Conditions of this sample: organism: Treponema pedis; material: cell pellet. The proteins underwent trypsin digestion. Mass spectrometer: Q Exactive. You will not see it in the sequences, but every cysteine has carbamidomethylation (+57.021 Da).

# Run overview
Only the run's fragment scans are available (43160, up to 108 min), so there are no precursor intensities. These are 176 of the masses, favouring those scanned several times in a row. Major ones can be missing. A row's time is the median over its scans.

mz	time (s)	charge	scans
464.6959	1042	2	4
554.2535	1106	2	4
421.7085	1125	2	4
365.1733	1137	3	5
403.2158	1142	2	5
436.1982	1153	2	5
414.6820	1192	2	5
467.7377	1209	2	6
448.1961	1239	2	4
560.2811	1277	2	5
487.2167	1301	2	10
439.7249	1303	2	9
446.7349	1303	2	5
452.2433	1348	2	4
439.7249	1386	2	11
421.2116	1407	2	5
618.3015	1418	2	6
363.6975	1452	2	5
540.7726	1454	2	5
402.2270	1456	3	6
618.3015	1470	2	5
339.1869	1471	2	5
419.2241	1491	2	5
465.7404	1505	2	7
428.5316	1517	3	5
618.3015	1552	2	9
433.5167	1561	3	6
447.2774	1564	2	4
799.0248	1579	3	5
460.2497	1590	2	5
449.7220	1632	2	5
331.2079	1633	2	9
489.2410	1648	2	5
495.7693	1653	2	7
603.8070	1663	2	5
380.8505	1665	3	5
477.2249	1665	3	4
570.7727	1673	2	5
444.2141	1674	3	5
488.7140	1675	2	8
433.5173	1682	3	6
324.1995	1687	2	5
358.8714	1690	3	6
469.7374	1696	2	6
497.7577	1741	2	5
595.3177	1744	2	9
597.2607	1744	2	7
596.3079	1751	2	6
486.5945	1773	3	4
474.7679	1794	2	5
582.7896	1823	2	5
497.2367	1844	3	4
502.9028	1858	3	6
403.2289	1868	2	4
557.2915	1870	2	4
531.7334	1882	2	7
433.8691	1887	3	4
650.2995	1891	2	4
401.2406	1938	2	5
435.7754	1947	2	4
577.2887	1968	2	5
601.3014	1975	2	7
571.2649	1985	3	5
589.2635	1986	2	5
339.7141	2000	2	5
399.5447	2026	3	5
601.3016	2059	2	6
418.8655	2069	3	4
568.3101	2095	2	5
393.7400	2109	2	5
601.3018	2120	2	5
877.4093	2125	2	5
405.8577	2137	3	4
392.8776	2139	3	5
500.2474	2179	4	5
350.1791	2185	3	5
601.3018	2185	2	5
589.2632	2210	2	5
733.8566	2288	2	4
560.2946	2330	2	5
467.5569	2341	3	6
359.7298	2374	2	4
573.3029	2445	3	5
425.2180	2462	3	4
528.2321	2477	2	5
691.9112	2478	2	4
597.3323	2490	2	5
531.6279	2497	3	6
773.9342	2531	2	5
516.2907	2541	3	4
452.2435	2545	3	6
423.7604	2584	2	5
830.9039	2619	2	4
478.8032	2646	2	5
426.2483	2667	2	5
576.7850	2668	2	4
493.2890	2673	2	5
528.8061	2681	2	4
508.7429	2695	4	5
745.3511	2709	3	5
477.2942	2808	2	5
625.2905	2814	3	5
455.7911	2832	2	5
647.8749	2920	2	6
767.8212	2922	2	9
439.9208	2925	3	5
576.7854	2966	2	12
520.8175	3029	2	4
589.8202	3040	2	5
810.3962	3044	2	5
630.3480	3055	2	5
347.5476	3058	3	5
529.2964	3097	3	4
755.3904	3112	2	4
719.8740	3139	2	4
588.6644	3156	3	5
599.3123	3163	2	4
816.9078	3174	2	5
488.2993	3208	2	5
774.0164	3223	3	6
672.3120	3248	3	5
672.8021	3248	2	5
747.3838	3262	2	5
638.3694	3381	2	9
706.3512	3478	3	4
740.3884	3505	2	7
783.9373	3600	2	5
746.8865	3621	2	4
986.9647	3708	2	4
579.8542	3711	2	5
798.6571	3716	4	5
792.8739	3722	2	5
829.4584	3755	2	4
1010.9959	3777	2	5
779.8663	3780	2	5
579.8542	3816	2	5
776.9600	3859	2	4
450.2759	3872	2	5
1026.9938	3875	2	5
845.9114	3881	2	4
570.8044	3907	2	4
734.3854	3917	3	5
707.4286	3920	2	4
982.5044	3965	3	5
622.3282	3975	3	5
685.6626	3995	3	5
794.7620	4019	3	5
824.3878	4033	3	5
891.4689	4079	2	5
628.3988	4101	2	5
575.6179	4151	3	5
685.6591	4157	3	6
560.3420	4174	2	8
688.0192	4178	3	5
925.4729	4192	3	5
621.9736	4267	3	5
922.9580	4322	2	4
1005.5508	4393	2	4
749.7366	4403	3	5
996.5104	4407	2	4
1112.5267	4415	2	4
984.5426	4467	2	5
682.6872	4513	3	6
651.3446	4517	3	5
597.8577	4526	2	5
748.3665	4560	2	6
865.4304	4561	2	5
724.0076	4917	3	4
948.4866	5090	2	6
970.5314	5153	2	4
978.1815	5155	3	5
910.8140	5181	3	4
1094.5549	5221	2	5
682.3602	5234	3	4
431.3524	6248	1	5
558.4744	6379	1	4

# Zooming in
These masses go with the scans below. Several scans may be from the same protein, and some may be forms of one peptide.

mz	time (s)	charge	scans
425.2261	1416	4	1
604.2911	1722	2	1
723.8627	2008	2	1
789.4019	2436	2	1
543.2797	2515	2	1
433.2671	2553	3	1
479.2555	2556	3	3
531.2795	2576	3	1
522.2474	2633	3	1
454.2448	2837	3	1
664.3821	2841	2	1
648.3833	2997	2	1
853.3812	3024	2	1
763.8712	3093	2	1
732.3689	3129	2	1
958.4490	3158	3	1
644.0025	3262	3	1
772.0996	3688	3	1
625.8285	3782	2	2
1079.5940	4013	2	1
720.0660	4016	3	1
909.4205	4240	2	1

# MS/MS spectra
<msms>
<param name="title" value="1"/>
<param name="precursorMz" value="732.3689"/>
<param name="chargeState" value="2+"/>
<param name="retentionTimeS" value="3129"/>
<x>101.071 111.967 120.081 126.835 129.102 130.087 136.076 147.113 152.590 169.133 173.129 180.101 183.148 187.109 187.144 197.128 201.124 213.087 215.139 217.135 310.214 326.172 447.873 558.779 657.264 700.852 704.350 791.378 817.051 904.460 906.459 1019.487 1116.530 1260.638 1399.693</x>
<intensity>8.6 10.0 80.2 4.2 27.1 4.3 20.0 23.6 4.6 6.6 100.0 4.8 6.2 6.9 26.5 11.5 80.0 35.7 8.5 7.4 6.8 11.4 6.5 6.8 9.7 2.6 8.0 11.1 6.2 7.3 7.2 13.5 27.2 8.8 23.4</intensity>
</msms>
Marked peaks: y1 +K at 147.113 | y6 at 704.350 | y7 +S at 791.378 | y8 +L at 904.460 | y9 +D at 1019.487 | y10 +P at 1116.530 | y10^2 at 558.779 | b2 +TV at 201.124 | y1-H2O at 129.102 | y1-NH3 at 130.087 | a2 at 173.129 | internal PD at 213.087 | internal PDL at 326.172 | imm. F at 120.081
Possible identities:
1) TVFPDLSEDEALK (confidence 0.99)
Protein: Aminopeptidase (TPE_0456, S5ZK53, Treponema pedis)

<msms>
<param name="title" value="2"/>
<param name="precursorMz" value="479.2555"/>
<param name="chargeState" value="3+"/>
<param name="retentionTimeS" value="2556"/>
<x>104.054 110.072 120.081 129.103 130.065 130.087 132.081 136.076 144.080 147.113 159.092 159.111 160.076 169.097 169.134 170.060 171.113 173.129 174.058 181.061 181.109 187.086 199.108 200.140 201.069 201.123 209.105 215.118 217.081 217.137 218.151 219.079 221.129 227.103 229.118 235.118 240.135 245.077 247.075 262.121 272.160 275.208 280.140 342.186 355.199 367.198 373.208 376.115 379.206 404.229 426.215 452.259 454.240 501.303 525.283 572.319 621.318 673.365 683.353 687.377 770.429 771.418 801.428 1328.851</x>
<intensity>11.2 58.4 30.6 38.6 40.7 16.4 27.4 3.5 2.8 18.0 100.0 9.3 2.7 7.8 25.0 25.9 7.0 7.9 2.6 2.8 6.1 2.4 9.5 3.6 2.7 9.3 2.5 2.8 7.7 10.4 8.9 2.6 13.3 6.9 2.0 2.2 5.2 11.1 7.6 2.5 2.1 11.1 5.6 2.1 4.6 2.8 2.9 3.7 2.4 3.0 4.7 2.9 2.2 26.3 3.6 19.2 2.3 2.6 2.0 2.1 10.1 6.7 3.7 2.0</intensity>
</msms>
Marked peaks: y1 +K at 147.113 | y2 +A at 218.151 | y3 +W at 404.229 | y5 +PA at 572.319 | y6 +T at 673.365 | y7 +P at 770.429 | y8^2 +H at 454.240 | y10^2 +AA at 525.283 | y1-H2O at 129.103 | y1-NH3 at 130.087 | y2-H2O at 200.140 | y2-NH3 at 201.123 | internal TVA at 272.160 | internal AAH at 280.140 | internal PTPA at 367.198 | internal VAAH at 379.206 | internal PAWA at 426.215 | imm. H at 110.072 | imm. W at 159.092
Possible identities:
1) WTVAAHPTPAWAK (confidence 0.99)
Protein: Aminopeptidase (TPE_0456, S5ZK53, Treponema pedis)

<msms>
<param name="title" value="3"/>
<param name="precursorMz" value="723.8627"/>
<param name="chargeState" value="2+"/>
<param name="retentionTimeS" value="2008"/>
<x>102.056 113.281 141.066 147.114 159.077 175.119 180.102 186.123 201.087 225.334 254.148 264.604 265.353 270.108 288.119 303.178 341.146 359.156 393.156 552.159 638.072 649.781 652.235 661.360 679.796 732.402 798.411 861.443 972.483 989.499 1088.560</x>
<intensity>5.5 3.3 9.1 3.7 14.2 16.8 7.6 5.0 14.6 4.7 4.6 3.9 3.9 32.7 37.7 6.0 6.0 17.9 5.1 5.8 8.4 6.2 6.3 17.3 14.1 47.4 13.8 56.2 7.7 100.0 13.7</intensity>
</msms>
Marked peaks: y1 +R at 175.119 | y2 +Q at 303.178 | y6 at 661.360 | y7 +A at 732.402 | y8 +E at 861.443 | y9 +Q at 989.499 | y10 +V at 1088.560 | b2 +AS at 159.077 | b3 +E at 288.119 | b4 +A at 359.156 | y9-NH3 at 972.483 | b2-H2O at 141.066 | b3-H2O at 270.108 | b4-H2O at 341.146 | internal EA at 201.087 | imm. E at 102.056
Possible identities:
1) ASEAVQEASSLAQR (confidence 0.99)
Protein: Chaperone protein ClpB (clpB, S6A8C1, Treponema pedis)

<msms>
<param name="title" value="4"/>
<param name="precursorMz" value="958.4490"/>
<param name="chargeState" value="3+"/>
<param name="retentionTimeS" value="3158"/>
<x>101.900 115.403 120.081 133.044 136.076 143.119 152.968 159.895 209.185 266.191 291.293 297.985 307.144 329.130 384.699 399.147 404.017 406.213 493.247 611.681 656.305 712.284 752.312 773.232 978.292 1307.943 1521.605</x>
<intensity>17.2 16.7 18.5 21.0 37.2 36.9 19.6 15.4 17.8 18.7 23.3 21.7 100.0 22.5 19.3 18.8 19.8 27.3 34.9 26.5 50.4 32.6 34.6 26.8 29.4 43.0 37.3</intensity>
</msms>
Marked peaks: y2 +CK at 307.144 | y3 +V at 406.213 | y4 +S at 493.247 | y5 +Y at 656.305 | b3-H2O at 266.191 | a2 at 143.119 | imm. C(cam) at 133.044 | imm. Y at 136.076
Possible identities:
1) AVIVNHCSNVTGSICDLDYVYSVCK (confidence 0.60)
Protein: cysteine desulfurase (TPE_1192, S5ZM70, Treponema pedis), if the peptide is right

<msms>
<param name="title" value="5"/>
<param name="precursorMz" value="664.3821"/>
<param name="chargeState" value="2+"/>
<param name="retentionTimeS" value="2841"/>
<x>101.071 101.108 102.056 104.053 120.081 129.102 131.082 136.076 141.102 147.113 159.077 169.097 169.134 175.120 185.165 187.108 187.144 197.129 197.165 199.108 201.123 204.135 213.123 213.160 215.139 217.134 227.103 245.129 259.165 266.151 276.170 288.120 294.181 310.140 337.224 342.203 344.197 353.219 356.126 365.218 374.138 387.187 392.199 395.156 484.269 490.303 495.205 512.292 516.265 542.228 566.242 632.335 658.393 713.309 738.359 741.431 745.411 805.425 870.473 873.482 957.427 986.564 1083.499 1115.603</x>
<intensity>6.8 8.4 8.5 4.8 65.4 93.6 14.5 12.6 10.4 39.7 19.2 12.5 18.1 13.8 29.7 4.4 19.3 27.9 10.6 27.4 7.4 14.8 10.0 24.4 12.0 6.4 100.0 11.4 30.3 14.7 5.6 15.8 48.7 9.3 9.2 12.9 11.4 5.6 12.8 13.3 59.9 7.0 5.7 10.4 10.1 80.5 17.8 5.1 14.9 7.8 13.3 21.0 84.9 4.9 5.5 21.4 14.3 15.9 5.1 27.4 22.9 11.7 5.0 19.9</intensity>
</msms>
Marked peaks: y1 +R at 175.120 | y6 at 632.335 | y7 +L at 745.411 | y8 +Q at 873.482 | y9 +I at 986.564 | y10 +E at 1115.603 | b2 +IV at 213.160 | b3 +E at 342.203 | a2 at 185.165 | imm. Q at 101.071 | imm. E at 102.056
Possible identities:
1) IVEIQLASVAER (confidence 0.90)
Protein: Chaperone protein ClpB (clpB, S6A8C1, Treponema pedis)

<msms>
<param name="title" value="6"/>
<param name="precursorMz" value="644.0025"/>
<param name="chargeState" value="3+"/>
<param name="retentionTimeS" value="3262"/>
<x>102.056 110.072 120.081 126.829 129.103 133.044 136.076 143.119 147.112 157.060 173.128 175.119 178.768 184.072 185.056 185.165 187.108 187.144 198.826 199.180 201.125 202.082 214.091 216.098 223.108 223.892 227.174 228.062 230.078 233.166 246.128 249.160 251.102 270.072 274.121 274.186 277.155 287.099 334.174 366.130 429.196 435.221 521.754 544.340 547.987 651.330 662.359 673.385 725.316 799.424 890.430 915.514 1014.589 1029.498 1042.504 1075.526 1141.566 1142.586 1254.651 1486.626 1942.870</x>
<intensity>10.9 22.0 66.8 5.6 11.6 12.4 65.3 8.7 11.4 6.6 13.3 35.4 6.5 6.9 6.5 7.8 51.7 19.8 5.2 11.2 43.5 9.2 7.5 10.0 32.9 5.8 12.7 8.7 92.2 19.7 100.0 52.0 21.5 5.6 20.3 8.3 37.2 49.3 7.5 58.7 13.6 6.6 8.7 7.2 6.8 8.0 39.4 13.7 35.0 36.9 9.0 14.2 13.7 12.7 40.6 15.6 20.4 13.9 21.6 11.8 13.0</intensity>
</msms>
Marked peaks: y1 +R at 175.119 | y2 +V at 274.186 | y6 at 662.359 | y7 +H at 799.424 | y9 +NE at 1042.504 | y9^2 at 521.754 | y10 +V at 1141.566 | y11 +L at 1254.651 | b2 +ND at 230.078 | b3 +G at 287.099 | b3-NH3 at 270.072 | a2 at 202.082 | internal GIY at 334.174 | imm. E at 102.056 | imm. H at 110.072 | imm. Y at 136.076
Possible identities:
1) NDGIYILVNEHSIGMVR (confidence 0.99)
Protein: Aminopeptidase (TPE_0456, S5ZK53, Treponema pedis)

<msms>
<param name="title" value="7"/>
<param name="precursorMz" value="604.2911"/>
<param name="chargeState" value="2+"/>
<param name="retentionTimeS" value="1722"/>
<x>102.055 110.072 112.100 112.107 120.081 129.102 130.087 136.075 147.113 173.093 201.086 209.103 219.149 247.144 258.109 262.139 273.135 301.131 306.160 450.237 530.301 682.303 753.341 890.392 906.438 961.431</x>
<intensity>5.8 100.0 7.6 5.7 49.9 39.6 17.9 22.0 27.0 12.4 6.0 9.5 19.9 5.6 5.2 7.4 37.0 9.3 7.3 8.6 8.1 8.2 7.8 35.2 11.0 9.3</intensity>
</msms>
Marked peaks: y1 +K at 147.113 | y2 +D at 262.139 | y6 at 682.303 | y7 +A at 753.341 | y8 +H at 890.392 | y9 +A at 961.431 | b2 +VF at 247.144 | y1-H2O at 129.102 | y1-NH3 at 130.087 | a2 at 219.149 | internal AE-CO at 173.093 | internal AE at 201.086 | internal AH at 209.103 | internal AEG at 258.109 | imm. E at 102.055 | imm. H at 110.072 | imm. F at 120.081 | imm. Y at 136.075
Possible identities:
1) VFAHAEGYADK (confidence 0.99)
Protein: Chaperone protein ClpB (clpB, S6A8C1, Treponema pedis)

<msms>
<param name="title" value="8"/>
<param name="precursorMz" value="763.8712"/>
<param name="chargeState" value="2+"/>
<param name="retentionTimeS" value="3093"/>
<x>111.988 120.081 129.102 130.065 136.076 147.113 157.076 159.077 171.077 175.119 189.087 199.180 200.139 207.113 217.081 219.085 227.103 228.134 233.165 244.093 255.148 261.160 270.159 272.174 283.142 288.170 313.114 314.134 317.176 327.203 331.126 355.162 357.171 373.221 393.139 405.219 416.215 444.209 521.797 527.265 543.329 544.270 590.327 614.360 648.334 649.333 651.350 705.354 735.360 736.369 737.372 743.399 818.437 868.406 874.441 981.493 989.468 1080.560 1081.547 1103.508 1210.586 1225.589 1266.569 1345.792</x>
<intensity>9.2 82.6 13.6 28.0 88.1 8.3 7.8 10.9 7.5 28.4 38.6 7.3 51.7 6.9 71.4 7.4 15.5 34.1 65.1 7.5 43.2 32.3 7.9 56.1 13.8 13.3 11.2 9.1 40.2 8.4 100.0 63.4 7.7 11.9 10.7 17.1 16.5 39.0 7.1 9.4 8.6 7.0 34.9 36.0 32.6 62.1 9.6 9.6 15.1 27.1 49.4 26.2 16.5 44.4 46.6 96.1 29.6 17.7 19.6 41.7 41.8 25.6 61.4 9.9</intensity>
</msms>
Marked peaks: y1 +R at 175.119 | y2 +P at 272.174 | y3 +T at 373.221 | y5 +AV at 543.329 | y6 +A at 614.360 | y7 +E at 743.399 | y8 +M at 874.441 | y9 +D at 989.468 | y10 +N at 1103.508 | y11 +Y at 1266.569 | b2 +LF at 261.160 | y2-NH3 at 255.148 | a2 at 233.165 | internal YND at 393.139 | imm. F at 120.081 | imm. Y at 136.076
Possible identities:
1) LFYNDMEAAVTPR (confidence 0.99)
Protein: cysteine desulfurase (TPE_1192, S5ZM70, Treponema pedis)

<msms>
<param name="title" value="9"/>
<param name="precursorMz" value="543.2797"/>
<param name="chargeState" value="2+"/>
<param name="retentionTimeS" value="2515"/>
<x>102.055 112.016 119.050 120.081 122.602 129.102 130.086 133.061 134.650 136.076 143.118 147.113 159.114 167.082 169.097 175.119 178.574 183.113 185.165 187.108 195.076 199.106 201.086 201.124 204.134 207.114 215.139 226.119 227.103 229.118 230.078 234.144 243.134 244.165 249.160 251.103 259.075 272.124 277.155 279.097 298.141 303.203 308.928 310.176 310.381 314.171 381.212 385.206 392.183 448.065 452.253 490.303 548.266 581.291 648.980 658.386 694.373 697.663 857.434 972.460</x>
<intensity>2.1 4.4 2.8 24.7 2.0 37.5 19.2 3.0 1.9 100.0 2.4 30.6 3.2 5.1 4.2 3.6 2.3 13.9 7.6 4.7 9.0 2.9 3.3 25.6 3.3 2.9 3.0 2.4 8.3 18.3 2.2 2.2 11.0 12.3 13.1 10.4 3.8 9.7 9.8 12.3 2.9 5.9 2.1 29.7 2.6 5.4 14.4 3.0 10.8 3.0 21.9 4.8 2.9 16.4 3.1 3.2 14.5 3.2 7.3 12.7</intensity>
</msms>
Marked peaks: y1 +K at 147.113 | y2 +Y at 310.176 | y3 +A at 381.212 | y4 +A at 452.253 | y5 +E at 581.291 | y6 +L at 694.373 | y7 +Y at 857.434 | y8 +D at 972.460 | b2 +ID at 229.118 | b3 +Y at 392.183 | y1-H2O at 129.102 | y1-NH3 at 130.086 | a2 at 201.124 | internal EA at 201.086 | internal LE-CO at 215.139 | internal LE at 243.134 | internal YL-CO at 249.160 | internal DY-CO at 251.103 | internal EAA at 272.124 | internal YL at 277.155 | internal DY at 279.097 | internal LEA at 314.171 | internal LEAA at 385.206 | imm. E at 102.055 | imm. Y at 136.076
Possible identities:
1) IDYLEAAYK (confidence 0.99)
Protein: Aminopeptidase (TPE_0456, S5ZK53, Treponema pedis)

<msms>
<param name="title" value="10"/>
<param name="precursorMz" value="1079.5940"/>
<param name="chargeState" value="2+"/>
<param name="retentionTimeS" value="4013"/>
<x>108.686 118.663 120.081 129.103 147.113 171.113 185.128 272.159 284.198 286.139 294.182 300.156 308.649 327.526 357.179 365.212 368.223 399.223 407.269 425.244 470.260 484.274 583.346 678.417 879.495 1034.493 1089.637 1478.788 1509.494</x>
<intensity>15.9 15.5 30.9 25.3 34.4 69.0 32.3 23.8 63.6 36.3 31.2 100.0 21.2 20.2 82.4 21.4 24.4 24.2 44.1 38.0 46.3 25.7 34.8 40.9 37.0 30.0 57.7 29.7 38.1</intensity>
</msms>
Marked peaks: y1 +K at 147.113 | y2 +F at 294.182 | y3 +L at 407.269 | y6 +TGI at 678.417 | y8 +SN at 879.495 | y10 +PI at 1089.637 | b2 +LG at 171.113 | b3 +E at 300.156 | b4 +V at 399.223 | b5 +A at 470.260 | b6 +L at 583.346 | y1-H2O at 129.103 | a3 at 272.159 | internal AL at 185.128 | internal VAL at 284.198 | internal GEV at 286.139 | internal GEVA at 357.179 | imm. F at 120.081
Possible identities:
1) LGEVALVADNSPISNTGILFK (confidence 0.99)
Protein: Aminopeptidase (TPE_0456, S5ZK53, Treponema pedis)

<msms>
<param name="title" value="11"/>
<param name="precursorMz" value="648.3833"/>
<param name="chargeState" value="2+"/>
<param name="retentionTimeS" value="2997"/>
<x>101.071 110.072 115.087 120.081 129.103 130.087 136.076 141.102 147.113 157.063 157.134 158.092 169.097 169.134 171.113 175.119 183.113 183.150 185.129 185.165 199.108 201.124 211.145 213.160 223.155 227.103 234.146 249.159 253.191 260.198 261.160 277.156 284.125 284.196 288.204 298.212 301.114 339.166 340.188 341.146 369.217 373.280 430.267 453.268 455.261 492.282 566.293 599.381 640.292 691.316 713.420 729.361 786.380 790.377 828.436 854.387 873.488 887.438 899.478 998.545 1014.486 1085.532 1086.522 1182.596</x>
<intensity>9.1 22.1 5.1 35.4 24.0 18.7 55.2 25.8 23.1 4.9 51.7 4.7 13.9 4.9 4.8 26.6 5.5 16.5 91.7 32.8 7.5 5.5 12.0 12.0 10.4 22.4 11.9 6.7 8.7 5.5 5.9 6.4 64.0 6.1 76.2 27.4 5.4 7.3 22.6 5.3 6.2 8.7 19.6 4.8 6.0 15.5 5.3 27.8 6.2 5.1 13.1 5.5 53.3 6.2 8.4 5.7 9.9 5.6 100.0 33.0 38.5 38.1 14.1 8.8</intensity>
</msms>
Marked peaks: y1 +K at 147.113 | y2 +L at 260.198 | y3 +L at 373.280 | y5 +PE at 599.381 | y6 +N at 713.420 | y7 +D at 828.436 | y8 +A at 899.478 | y9 +V at 998.545 | b2 +LA at 185.129 | b3 +L at 298.212 | y1-H2O at 129.103 | y1-NH3 at 130.087 | a2 at 157.134 | internal ALV at 284.196 | internal ADN at 301.114 | internal PEL at 340.188 | internal NPE at 341.146 | internal PELL at 453.268
Possible identities:
1) LALVADNPELLK (confidence 0.99)
Protein: Aminopeptidase (TPE_0456, S5ZK53, Treponema pedis)

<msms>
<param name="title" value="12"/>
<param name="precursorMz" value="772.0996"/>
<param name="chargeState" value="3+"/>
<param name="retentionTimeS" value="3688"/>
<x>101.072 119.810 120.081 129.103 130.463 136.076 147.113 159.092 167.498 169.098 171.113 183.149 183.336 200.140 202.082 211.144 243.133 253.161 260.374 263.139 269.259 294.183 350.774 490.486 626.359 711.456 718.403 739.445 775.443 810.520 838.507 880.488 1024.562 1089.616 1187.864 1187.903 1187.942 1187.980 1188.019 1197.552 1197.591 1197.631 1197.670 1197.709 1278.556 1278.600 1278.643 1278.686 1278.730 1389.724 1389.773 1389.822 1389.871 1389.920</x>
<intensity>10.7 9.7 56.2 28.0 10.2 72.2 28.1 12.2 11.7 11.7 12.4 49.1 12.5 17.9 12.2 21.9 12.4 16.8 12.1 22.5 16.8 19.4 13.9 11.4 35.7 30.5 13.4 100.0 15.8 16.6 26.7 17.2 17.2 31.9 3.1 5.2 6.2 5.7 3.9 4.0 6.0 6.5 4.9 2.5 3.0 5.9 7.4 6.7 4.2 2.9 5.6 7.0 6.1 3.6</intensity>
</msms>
Against scan 10, the neutral mass is about 156.10 Da heavier. The peaks in common include scan 10's y1, y2 and y10. Moved by the same mass: that scan's b5 to 626.359 (b6 here), b6 to 739.445 (b7 here).
Marked peaks: y1 +K at 147.113 | y2 +F at 294.183 | y10 at 1089.616 | y17^2 at 880.488 | b6 at 626.359 | b7 +L at 739.445 | b8 +V at 838.507 | b10 +AD at 1024.562 | b14^2 at 718.403 | y1-H2O at 129.103 | y7-NH3 at 775.443 | b2-NH3 at 253.161 | a8 at 810.520 | internal LG at 171.113 | internal PI-CO at 183.149 | internal NS at 202.082 | internal PI at 211.144 | imm. F at 120.081
Possible identities:
1) RLGEVALVADNSPISNTGILFK (confidence 0.90)
Protein: Aminopeptidase (TPE_0456, S5ZK53, Treponema pedis)

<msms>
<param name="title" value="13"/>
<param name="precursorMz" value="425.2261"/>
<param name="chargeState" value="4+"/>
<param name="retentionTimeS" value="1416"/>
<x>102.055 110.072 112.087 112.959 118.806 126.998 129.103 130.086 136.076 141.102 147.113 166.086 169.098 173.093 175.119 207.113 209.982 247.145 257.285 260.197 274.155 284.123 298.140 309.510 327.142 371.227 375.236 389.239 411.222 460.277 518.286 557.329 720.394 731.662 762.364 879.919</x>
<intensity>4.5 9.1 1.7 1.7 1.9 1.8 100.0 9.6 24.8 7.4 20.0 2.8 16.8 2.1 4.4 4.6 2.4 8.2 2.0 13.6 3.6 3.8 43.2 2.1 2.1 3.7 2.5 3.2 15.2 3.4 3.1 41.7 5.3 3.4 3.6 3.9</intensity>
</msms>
Marked peaks: no assignments
Possible identities: not identified

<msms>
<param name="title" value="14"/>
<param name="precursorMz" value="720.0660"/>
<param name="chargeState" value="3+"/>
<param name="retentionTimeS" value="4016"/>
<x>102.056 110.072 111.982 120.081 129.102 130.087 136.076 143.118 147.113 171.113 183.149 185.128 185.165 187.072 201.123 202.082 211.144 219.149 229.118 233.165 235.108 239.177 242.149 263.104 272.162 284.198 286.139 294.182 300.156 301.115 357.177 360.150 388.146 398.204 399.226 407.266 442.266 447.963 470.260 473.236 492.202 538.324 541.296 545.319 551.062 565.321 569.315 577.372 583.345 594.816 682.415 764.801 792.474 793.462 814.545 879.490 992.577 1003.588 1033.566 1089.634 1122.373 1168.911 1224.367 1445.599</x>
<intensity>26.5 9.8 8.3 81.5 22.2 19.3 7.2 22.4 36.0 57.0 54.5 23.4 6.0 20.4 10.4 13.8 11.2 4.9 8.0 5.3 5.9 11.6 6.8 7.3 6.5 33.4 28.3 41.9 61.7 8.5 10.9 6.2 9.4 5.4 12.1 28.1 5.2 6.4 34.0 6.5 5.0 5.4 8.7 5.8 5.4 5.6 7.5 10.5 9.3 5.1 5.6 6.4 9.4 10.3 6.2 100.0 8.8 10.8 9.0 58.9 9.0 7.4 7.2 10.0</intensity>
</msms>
The same neutral mass as scan 10, in a different charge state and at about the same time. Shared peaks include scan 10's b4, b5, b6, y1, y2, y3, y8 and y10.
Marked peaks: y1 +K at 147.113 | y2 +F at 294.182 | y3 +L at 407.266 | y5 +GI at 577.372 | y8 +SNT at 879.490 | y9 +I at 992.577 | y10 +P at 1089.634 | y10^2 at 545.319 | b2 +LG at 171.113 | b3 +E at 300.156 | b4 +V at 399.226 | b5 +A at 470.260 | b6 +L at 583.345 | b7 +V at 682.415 | y1-H2O at 129.102 | y1-NH3 at 130.087 | a2 at 143.118 | a3 at 272.162 | a5 at 442.266 | internal PI-CO at 183.149 | internal AL at 185.128 | internal GE at 187.072 | internal IS at 201.123 | internal NS at 202.082 | internal PI at 211.144 | internal EV at 229.118 | internal VAL at 284.198 | internal GEV at 286.139 | internal ADN at 301.115 | internal GEVA at 357.177 | internal SNTG at 360.150 | internal ADNS at 388.146 | imm. E at 102.056 | imm. F at 120.081
Possible identities:
1) LGEVALVADNSPISNTGILFK (confidence 0.99)
Protein: Aminopeptidase (TPE_0456, S5ZK53, Treponema pedis)

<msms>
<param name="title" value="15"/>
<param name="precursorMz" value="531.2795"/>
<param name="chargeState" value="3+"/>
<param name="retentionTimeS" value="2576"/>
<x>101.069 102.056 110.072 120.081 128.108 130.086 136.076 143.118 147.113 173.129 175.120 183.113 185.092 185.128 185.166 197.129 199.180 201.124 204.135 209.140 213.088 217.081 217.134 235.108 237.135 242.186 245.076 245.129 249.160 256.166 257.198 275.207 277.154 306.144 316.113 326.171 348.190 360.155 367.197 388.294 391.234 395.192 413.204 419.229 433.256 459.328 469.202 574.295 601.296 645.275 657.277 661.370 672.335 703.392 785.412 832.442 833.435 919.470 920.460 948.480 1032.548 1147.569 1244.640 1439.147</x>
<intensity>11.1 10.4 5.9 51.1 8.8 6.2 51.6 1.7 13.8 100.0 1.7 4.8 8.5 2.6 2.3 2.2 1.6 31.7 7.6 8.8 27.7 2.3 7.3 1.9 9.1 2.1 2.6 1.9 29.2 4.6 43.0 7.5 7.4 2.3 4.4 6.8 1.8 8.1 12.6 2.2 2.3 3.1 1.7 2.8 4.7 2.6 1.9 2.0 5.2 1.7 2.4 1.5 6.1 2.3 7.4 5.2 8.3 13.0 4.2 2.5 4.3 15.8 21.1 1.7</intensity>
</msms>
Against scan 1, the neutral mass is about 128.09 Da heavier. The peaks in common include scan 1's b2 and y1. Moved by the same mass: that scan's y6 to 832.442 (y7 here), y7 to 919.470 (y8 here), y8 to 1032.548 (y9 here), y9 to 1147.569 (y10 here), y10 to 1244.640 (y11 here).
Marked peaks: y1 +K at 147.113 | y2 +K at 275.207 | y3 +L at 388.294 | y4 +A at 459.328 | y6 +DE at 703.392 | y7 +E at 832.442 | y8 +S at 919.470 | y9 +L at 1032.548 | y10 +D at 1147.569 | y10^2 at 574.295 | y11 +P at 1244.640 | b2 +TV at 201.124 | b3 +F at 348.190 | y1-NH3 at 130.086 | y2-H2O at 257.198 | b2-H2O at 183.113 | a2 at 173.129 | internal PD-CO at 185.092 | internal AL at 185.128 | internal PD at 213.088 | internal SE at 217.081 | internal FP-CO at 217.134 | internal LK at 242.186 | internal ED at 245.076 | internal FP at 245.129 | internal DEA at 316.113 | internal PDL at 326.171 | internal FPD at 360.155 | internal PDLS at 413.204 | imm. E at 102.056 | imm. F at 120.081
Possible identities:
1) TVFPDLSEDEALKK (confidence 0.99)
Protein: Aminopeptidase (TPE_0456, S5ZK53, Treponema pedis)
Further peaks fit a co-eluting peptide: IYLAAYYGK, 2+, precursor 531.29. Ions: y2 at 204.135 | b2 at 277.154 | y3 at 367.197 | y5 at 601.296 | y6 at 672.335 | y7 at 785.412 | y8 at 948.480

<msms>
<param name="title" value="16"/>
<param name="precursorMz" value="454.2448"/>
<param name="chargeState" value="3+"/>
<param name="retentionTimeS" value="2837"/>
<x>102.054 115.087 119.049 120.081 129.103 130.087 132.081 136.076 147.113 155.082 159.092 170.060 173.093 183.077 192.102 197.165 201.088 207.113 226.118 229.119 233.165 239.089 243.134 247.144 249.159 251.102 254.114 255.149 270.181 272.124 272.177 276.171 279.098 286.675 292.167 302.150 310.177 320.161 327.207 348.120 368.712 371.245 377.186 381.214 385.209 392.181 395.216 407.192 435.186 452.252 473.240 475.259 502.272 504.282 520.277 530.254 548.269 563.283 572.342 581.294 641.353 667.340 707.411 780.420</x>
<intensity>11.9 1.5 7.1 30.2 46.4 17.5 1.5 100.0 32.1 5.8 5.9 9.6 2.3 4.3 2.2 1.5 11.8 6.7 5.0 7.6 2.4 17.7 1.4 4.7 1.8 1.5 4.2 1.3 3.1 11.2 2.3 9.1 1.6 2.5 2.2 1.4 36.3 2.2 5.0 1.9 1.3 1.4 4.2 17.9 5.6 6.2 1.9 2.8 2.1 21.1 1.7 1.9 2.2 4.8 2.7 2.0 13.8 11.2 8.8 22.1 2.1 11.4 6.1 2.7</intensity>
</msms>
Against scan 9, the neutral mass is about 275.17 Da heavier. Recurring here: that scan's y1, y2, y3, y4 and y5. Shifted by that mass: that scan's b2 to 504.282 (b4 here), b3 to 667.340 (b5 here).
Marked peaks: y1 +K at 147.113 | y2 +Y at 310.177 | y3 +A at 381.214 | y4 +A at 452.252 | y5 +E at 581.294 | b2 +FK at 276.171 | b4 +ID at 504.282 | b5 +Y at 667.340 | y1-H2O at 129.103 | y1-NH3 at 130.087 | y2-H2O at 292.167 | y5-H2O at 563.283 | b3-H2O at 371.245 | internal EA-CO at 173.093 | internal EA-H2O at 183.077 | internal EA at 201.088 | internal ID at 229.119 | internal LE at 243.134 | internal DY-CO at 251.102 | internal EAA-H2O at 254.114 | internal EAA at 272.124 | internal DY at 279.098 | internal LEAA at 385.209 | internal IDY at 392.181 | internal EAAY at 435.186 | internal KIDY at 520.277 | imm. E at 102.054 | imm. F at 120.081 | imm. Y at 136.076
Possible identities:
1) FKIDYLEAAYK (confidence 0.99)
Protein: Aminopeptidase (TPE_0456, S5ZK53, Treponema pedis)

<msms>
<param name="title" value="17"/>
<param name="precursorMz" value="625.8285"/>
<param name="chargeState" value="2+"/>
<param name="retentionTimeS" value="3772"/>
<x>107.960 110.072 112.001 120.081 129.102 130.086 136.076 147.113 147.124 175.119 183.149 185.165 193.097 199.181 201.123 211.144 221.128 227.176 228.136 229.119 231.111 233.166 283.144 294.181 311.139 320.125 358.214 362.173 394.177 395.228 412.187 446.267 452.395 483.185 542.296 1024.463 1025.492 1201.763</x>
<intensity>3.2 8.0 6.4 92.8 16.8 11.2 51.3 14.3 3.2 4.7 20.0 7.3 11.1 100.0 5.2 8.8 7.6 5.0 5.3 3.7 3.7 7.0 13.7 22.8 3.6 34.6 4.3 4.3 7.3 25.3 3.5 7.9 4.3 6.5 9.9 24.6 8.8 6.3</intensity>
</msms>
Marked peaks: y1 +K at 147.113 | y2 +F at 294.181 | y3 +T at 395.228 | y4 +F at 542.296 | y8 at 1024.463 | b2 +II at 227.176 | y1-H2O at 129.102 | y1-NH3 at 130.086 | a2 at 199.181 | internal ID-CO at 201.123 | internal ID at 229.119 | internal FY-CO at 283.144 | internal FY at 311.139 | internal DGF at 320.125 | internal YFT-H2O at 394.177 | internal YFT at 412.187 | internal DGFY at 483.185 | imm. F at 120.081 | imm. Y at 136.076
Possible identities:
1) IIDGFYFTFK (confidence 0.99)
Protein: Aminopeptidase (TPE_0456, S5ZK53, Treponema pedis)

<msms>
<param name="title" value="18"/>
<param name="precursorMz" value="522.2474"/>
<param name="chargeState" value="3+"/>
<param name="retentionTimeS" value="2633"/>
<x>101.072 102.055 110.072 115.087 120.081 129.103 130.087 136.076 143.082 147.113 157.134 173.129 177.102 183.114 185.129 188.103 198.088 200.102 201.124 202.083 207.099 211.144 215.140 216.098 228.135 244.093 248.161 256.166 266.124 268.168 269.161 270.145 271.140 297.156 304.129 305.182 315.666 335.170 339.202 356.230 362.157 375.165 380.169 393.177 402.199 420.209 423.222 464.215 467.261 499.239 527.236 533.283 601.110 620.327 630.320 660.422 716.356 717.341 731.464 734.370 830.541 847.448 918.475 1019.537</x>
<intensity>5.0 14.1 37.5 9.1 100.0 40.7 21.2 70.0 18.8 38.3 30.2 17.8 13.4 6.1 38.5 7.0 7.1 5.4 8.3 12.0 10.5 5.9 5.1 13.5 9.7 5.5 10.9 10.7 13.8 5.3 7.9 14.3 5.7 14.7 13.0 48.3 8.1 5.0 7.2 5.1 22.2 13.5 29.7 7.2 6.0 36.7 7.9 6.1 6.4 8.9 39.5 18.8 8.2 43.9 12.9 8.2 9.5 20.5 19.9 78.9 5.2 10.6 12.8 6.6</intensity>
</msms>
Marked peaks: y1 +K at 147.113 | y3 +FE at 423.222 | b2 +HQ at 266.124 | b3 +N at 380.169 | b4 +F at 527.236 | y1-H2O at 129.103 | y1-NH3 at 130.087 | b3-H2O at 362.157 | a4 at 499.239 | imm. Q at 101.072 | imm. E at 102.055 | imm. H at 110.072 | imm. F at 120.081
Possible identities:
1) HQNFLNEMQFEK (confidence 0.90)
Protein: Aminopeptidase (TPE_0456, S5ZK53, Treponema pedis)
Further peaks fit a co-eluting peptide: LAAAGYTAINSLDGTK, 3+, precursor 522.61. Ions: b2 at 185.129 | y2 at 248.161 | b3 at 256.166 | y3 at 305.182 | y4 at 420.209 | y6 at 620.327 | y7 at 734.370 | y8 at 847.448 | y10 at 1019.537

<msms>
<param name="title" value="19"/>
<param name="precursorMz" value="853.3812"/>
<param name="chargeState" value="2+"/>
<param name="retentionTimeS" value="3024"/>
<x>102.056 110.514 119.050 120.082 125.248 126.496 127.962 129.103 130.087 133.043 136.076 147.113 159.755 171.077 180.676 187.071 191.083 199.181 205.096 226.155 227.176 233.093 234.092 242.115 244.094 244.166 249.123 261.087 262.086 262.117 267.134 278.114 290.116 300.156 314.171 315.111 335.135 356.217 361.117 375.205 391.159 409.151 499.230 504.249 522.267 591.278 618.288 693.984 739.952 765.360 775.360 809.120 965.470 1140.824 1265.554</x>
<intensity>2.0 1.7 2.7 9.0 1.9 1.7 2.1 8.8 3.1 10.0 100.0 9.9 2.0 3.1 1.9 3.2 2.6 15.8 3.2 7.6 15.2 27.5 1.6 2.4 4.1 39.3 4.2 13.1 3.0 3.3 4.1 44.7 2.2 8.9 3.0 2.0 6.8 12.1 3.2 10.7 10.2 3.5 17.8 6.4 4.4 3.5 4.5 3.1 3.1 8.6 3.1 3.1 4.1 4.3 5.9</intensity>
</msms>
Marked peaks: y1 +K at 147.113 | y2 +P at 244.166 | y3 +M at 375.205 | y4 +E at 504.249 | y5 +N at 618.288 | y6 +F at 765.360 | y8 +SI at 965.470 | b2 +YN at 278.114 | y1-H2O at 129.103 | y1-NH3 at 130.087 | y2-H2O at 226.155 | b2-NH3 at 261.087 | internal NE at 244.094 | internal FN at 262.117 | internal NYG at 335.135 | internal FNE at 391.159 | imm. E at 102.056 | imm. F at 120.082 | imm. Y at 136.076
Possible identities:
1) YNYGNESIFNEMPK (confidence 0.99)
Protein: Aminopeptidase (TPE_0456, S5ZK53, Treponema pedis)

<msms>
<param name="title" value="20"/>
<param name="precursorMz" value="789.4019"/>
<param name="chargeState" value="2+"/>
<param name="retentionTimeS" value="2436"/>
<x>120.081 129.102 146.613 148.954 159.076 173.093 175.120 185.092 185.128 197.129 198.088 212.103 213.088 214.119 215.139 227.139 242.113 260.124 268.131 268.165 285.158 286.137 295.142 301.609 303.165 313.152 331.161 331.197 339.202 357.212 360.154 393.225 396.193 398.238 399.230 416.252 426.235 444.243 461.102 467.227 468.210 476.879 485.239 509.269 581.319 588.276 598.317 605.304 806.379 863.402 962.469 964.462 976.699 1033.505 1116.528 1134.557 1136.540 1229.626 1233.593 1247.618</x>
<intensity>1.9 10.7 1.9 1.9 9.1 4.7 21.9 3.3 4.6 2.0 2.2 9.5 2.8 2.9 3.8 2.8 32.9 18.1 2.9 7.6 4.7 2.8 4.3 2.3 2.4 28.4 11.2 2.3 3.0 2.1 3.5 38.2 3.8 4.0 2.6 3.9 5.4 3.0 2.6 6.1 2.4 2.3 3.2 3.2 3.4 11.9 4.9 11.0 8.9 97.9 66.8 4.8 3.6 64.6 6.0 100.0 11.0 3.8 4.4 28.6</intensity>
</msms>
Marked peaks: y1 +R at 175.120 | y3 +FA at 393.225 | y5 +PD at 605.304 | y7 +SN at 806.379 | y8 +G at 863.402 | y9 +V at 962.469 | y10 +A at 1033.505 | y11 +T at 1134.557 | b2 +TG at 159.076 | b3 +T at 260.124 | b4 +A at 331.161 | b5 +L at 444.243 | y5-NH3 at 588.276 | y12-H2O at 1229.626 | b3-H2O at 242.113 | b4-H2O at 313.152 | b5-H2O at 426.235 | b7-H2O at 598.317 | a4 at 303.165 | a5 at 416.252 | internal TA at 173.093 | internal PD-CO at 185.092 | internal AL at 185.128 | internal LT-H2O at 197.129 | internal NP at 212.103 | internal PD at 213.088 | internal LT at 215.139 | internal ALTA at 357.212 | internal PDF at 360.154 | imm. F at 120.081
Possible identities:
1) TGTALTAVGSNPDFAR (confidence 0.99)
Protein: ABC transporter permease (TPE_2479, S6A4Z3, Treponema pedis)

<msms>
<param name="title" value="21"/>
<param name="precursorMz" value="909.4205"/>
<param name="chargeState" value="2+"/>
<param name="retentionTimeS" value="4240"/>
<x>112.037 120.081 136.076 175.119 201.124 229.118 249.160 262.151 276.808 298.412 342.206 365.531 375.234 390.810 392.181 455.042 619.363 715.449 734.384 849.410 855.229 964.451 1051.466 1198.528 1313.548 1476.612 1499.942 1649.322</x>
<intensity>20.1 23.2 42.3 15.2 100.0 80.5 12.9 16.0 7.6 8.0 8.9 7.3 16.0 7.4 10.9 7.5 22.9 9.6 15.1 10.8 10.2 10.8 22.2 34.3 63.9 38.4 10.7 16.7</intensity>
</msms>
Marked peaks: y1 +R at 175.119 | y2 +S at 262.151 | y3 +L at 375.234 | y5 +MI at 619.363 | y6 +D at 734.384 | y7 +D at 849.410 | y8 +D at 964.451 | y9 +S at 1051.466 | y10 +F at 1198.528 | y11 +D at 1313.548 | y12 +Y at 1476.612 | b2 +DI at 229.118 | b3 +I at 342.206 | a2 at 201.124 | internal IYD at 392.181 | imm. F at 120.081 | imm. Y at 136.076
Possible identities:
1) DIIYDFSDDDMILSR (confidence 0.99)
Protein: Aminopeptidase (TPE_0456, S5ZK53, Treponema pedis)

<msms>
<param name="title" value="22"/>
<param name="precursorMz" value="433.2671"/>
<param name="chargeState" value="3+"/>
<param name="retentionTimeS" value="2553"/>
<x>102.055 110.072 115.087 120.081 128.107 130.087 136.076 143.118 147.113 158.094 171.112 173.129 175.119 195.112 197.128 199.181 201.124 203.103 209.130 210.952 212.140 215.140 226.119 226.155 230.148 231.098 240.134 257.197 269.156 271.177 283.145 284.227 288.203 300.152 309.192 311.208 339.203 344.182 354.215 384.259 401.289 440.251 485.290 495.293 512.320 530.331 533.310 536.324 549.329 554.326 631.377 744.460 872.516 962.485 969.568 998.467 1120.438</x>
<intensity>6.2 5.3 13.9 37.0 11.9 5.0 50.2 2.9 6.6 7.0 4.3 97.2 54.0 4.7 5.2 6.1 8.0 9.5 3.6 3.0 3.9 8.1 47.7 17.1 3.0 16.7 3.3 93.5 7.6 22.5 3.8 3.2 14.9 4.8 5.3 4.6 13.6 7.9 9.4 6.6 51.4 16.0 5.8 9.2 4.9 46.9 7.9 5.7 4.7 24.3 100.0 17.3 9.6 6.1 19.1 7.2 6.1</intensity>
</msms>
Marked peaks: y1 +R at 175.119 | y2 +L at 288.203 | y3 +I at 401.289 | y4 +E at 530.331 | y5 +T at 631.377 | y6 +I at 744.460 | y7 +Q at 872.516 | y8 +P at 969.568 | y8^2 at 485.290 | y9^2 +K at 549.329 | b2 +SI at 201.124 | b5 +KPQ at 554.326 | y1-NH3 at 158.094 | y2-NH3 at 271.177 | y3-NH3 at 384.259 | y4-H2O at 512.320 | b3-H2O at 311.208 | b5-H2O at 536.324 | b5-NH3^2 at 269.156 | b8-H2O^2 at 440.251 | a2 at 173.129 | internal IT-H2O at 197.128 | internal TE-CO at 203.103 | internal IT at 215.140 | internal PQ at 226.119 | internal KP at 226.155 | internal TE at 231.098 | internal PQI at 339.203 | internal ITE at 344.182 | internal KPQ at 354.215 | imm. E at 102.055
Possible identities:
1) SIKPQITEILR (confidence 0.99)
Protein: Chaperone protein ClpB (clpB, S6A8C1, Treponema pedis)

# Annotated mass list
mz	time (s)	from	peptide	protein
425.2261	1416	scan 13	unknown	-
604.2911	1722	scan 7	VFAHAEGYADK	clpB
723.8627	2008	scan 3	ASEAVQEASSLAQR	clpB
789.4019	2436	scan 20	TGTALTAVGSNPDFAR	ABC transporter permease (S6A4Z3)
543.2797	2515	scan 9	IDYLEAAYK	Aminopeptidase (S5ZK53)
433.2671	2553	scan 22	SIKPQITEILR	clpB
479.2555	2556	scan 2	WTVAAHPTPAWAK	Aminopeptidase (S5ZK53)
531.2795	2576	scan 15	TVFPDLSEDEALKK	Aminopeptidase (S5ZK53)
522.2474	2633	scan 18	HQNFLNEMQFEK	Aminopeptidase (S5ZK53)
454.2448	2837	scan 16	FKIDYLEAAYK	Aminopeptidase (S5ZK53)
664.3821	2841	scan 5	IVEIQLASVAER	clpB
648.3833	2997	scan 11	LALVADNPELLK	Aminopeptidase (S5ZK53)
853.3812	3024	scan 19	YNYGNESIFNEMPK	Aminopeptidase (S5ZK53)
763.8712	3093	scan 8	LFYNDMEAAVTPR	cysteine desulfurase (S5ZM70)
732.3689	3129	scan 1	TVFPDLSEDEALK	Aminopeptidase (S5ZK53)
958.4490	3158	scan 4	AVIVNHCSNVTGSICDLDYVYSVCK (uncertain)	cysteine desulfurase (S5ZM70), if the peptide is right
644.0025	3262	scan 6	NDGIYILVNEHSIGMVR	Aminopeptidase (S5ZK53)
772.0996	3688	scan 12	RLGEVALVADNSPISNTGILFK	Aminopeptidase (S5ZK53)
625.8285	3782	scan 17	IIDGFYFTFK	Aminopeptidase (S5ZK53)
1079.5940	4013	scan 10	LGEVALVADNSPISNTGILFK	Aminopeptidase (S5ZK53)
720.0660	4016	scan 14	LGEVALVADNSPISNTGILFK	Aminopeptidase (S5ZK53)
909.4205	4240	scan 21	DIIYDFSDDDMILSR	Aminopeptidase (S5ZK53)

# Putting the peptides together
- Scans 1, 2, 6, 9, 10, 11, 12, 14, 15, 16, 17, 18, 19 and 21: 13 peptides of Aminopeptidase (TPE_0456, S5ZK53, Treponema pedis). These scans cover residues 24-40, 53-92, 98-109, 141-167, 197-208, 275-284 and 312-333 of its 409 residues.
- Scans 3, 5, 7 and 22: 4 peptides of Chaperone protein ClpB (clpB, S6A8C1, Treponema pedis). These scans cover residues 10-23, 90-100, 737-747 and 775-786 of its 859 residues.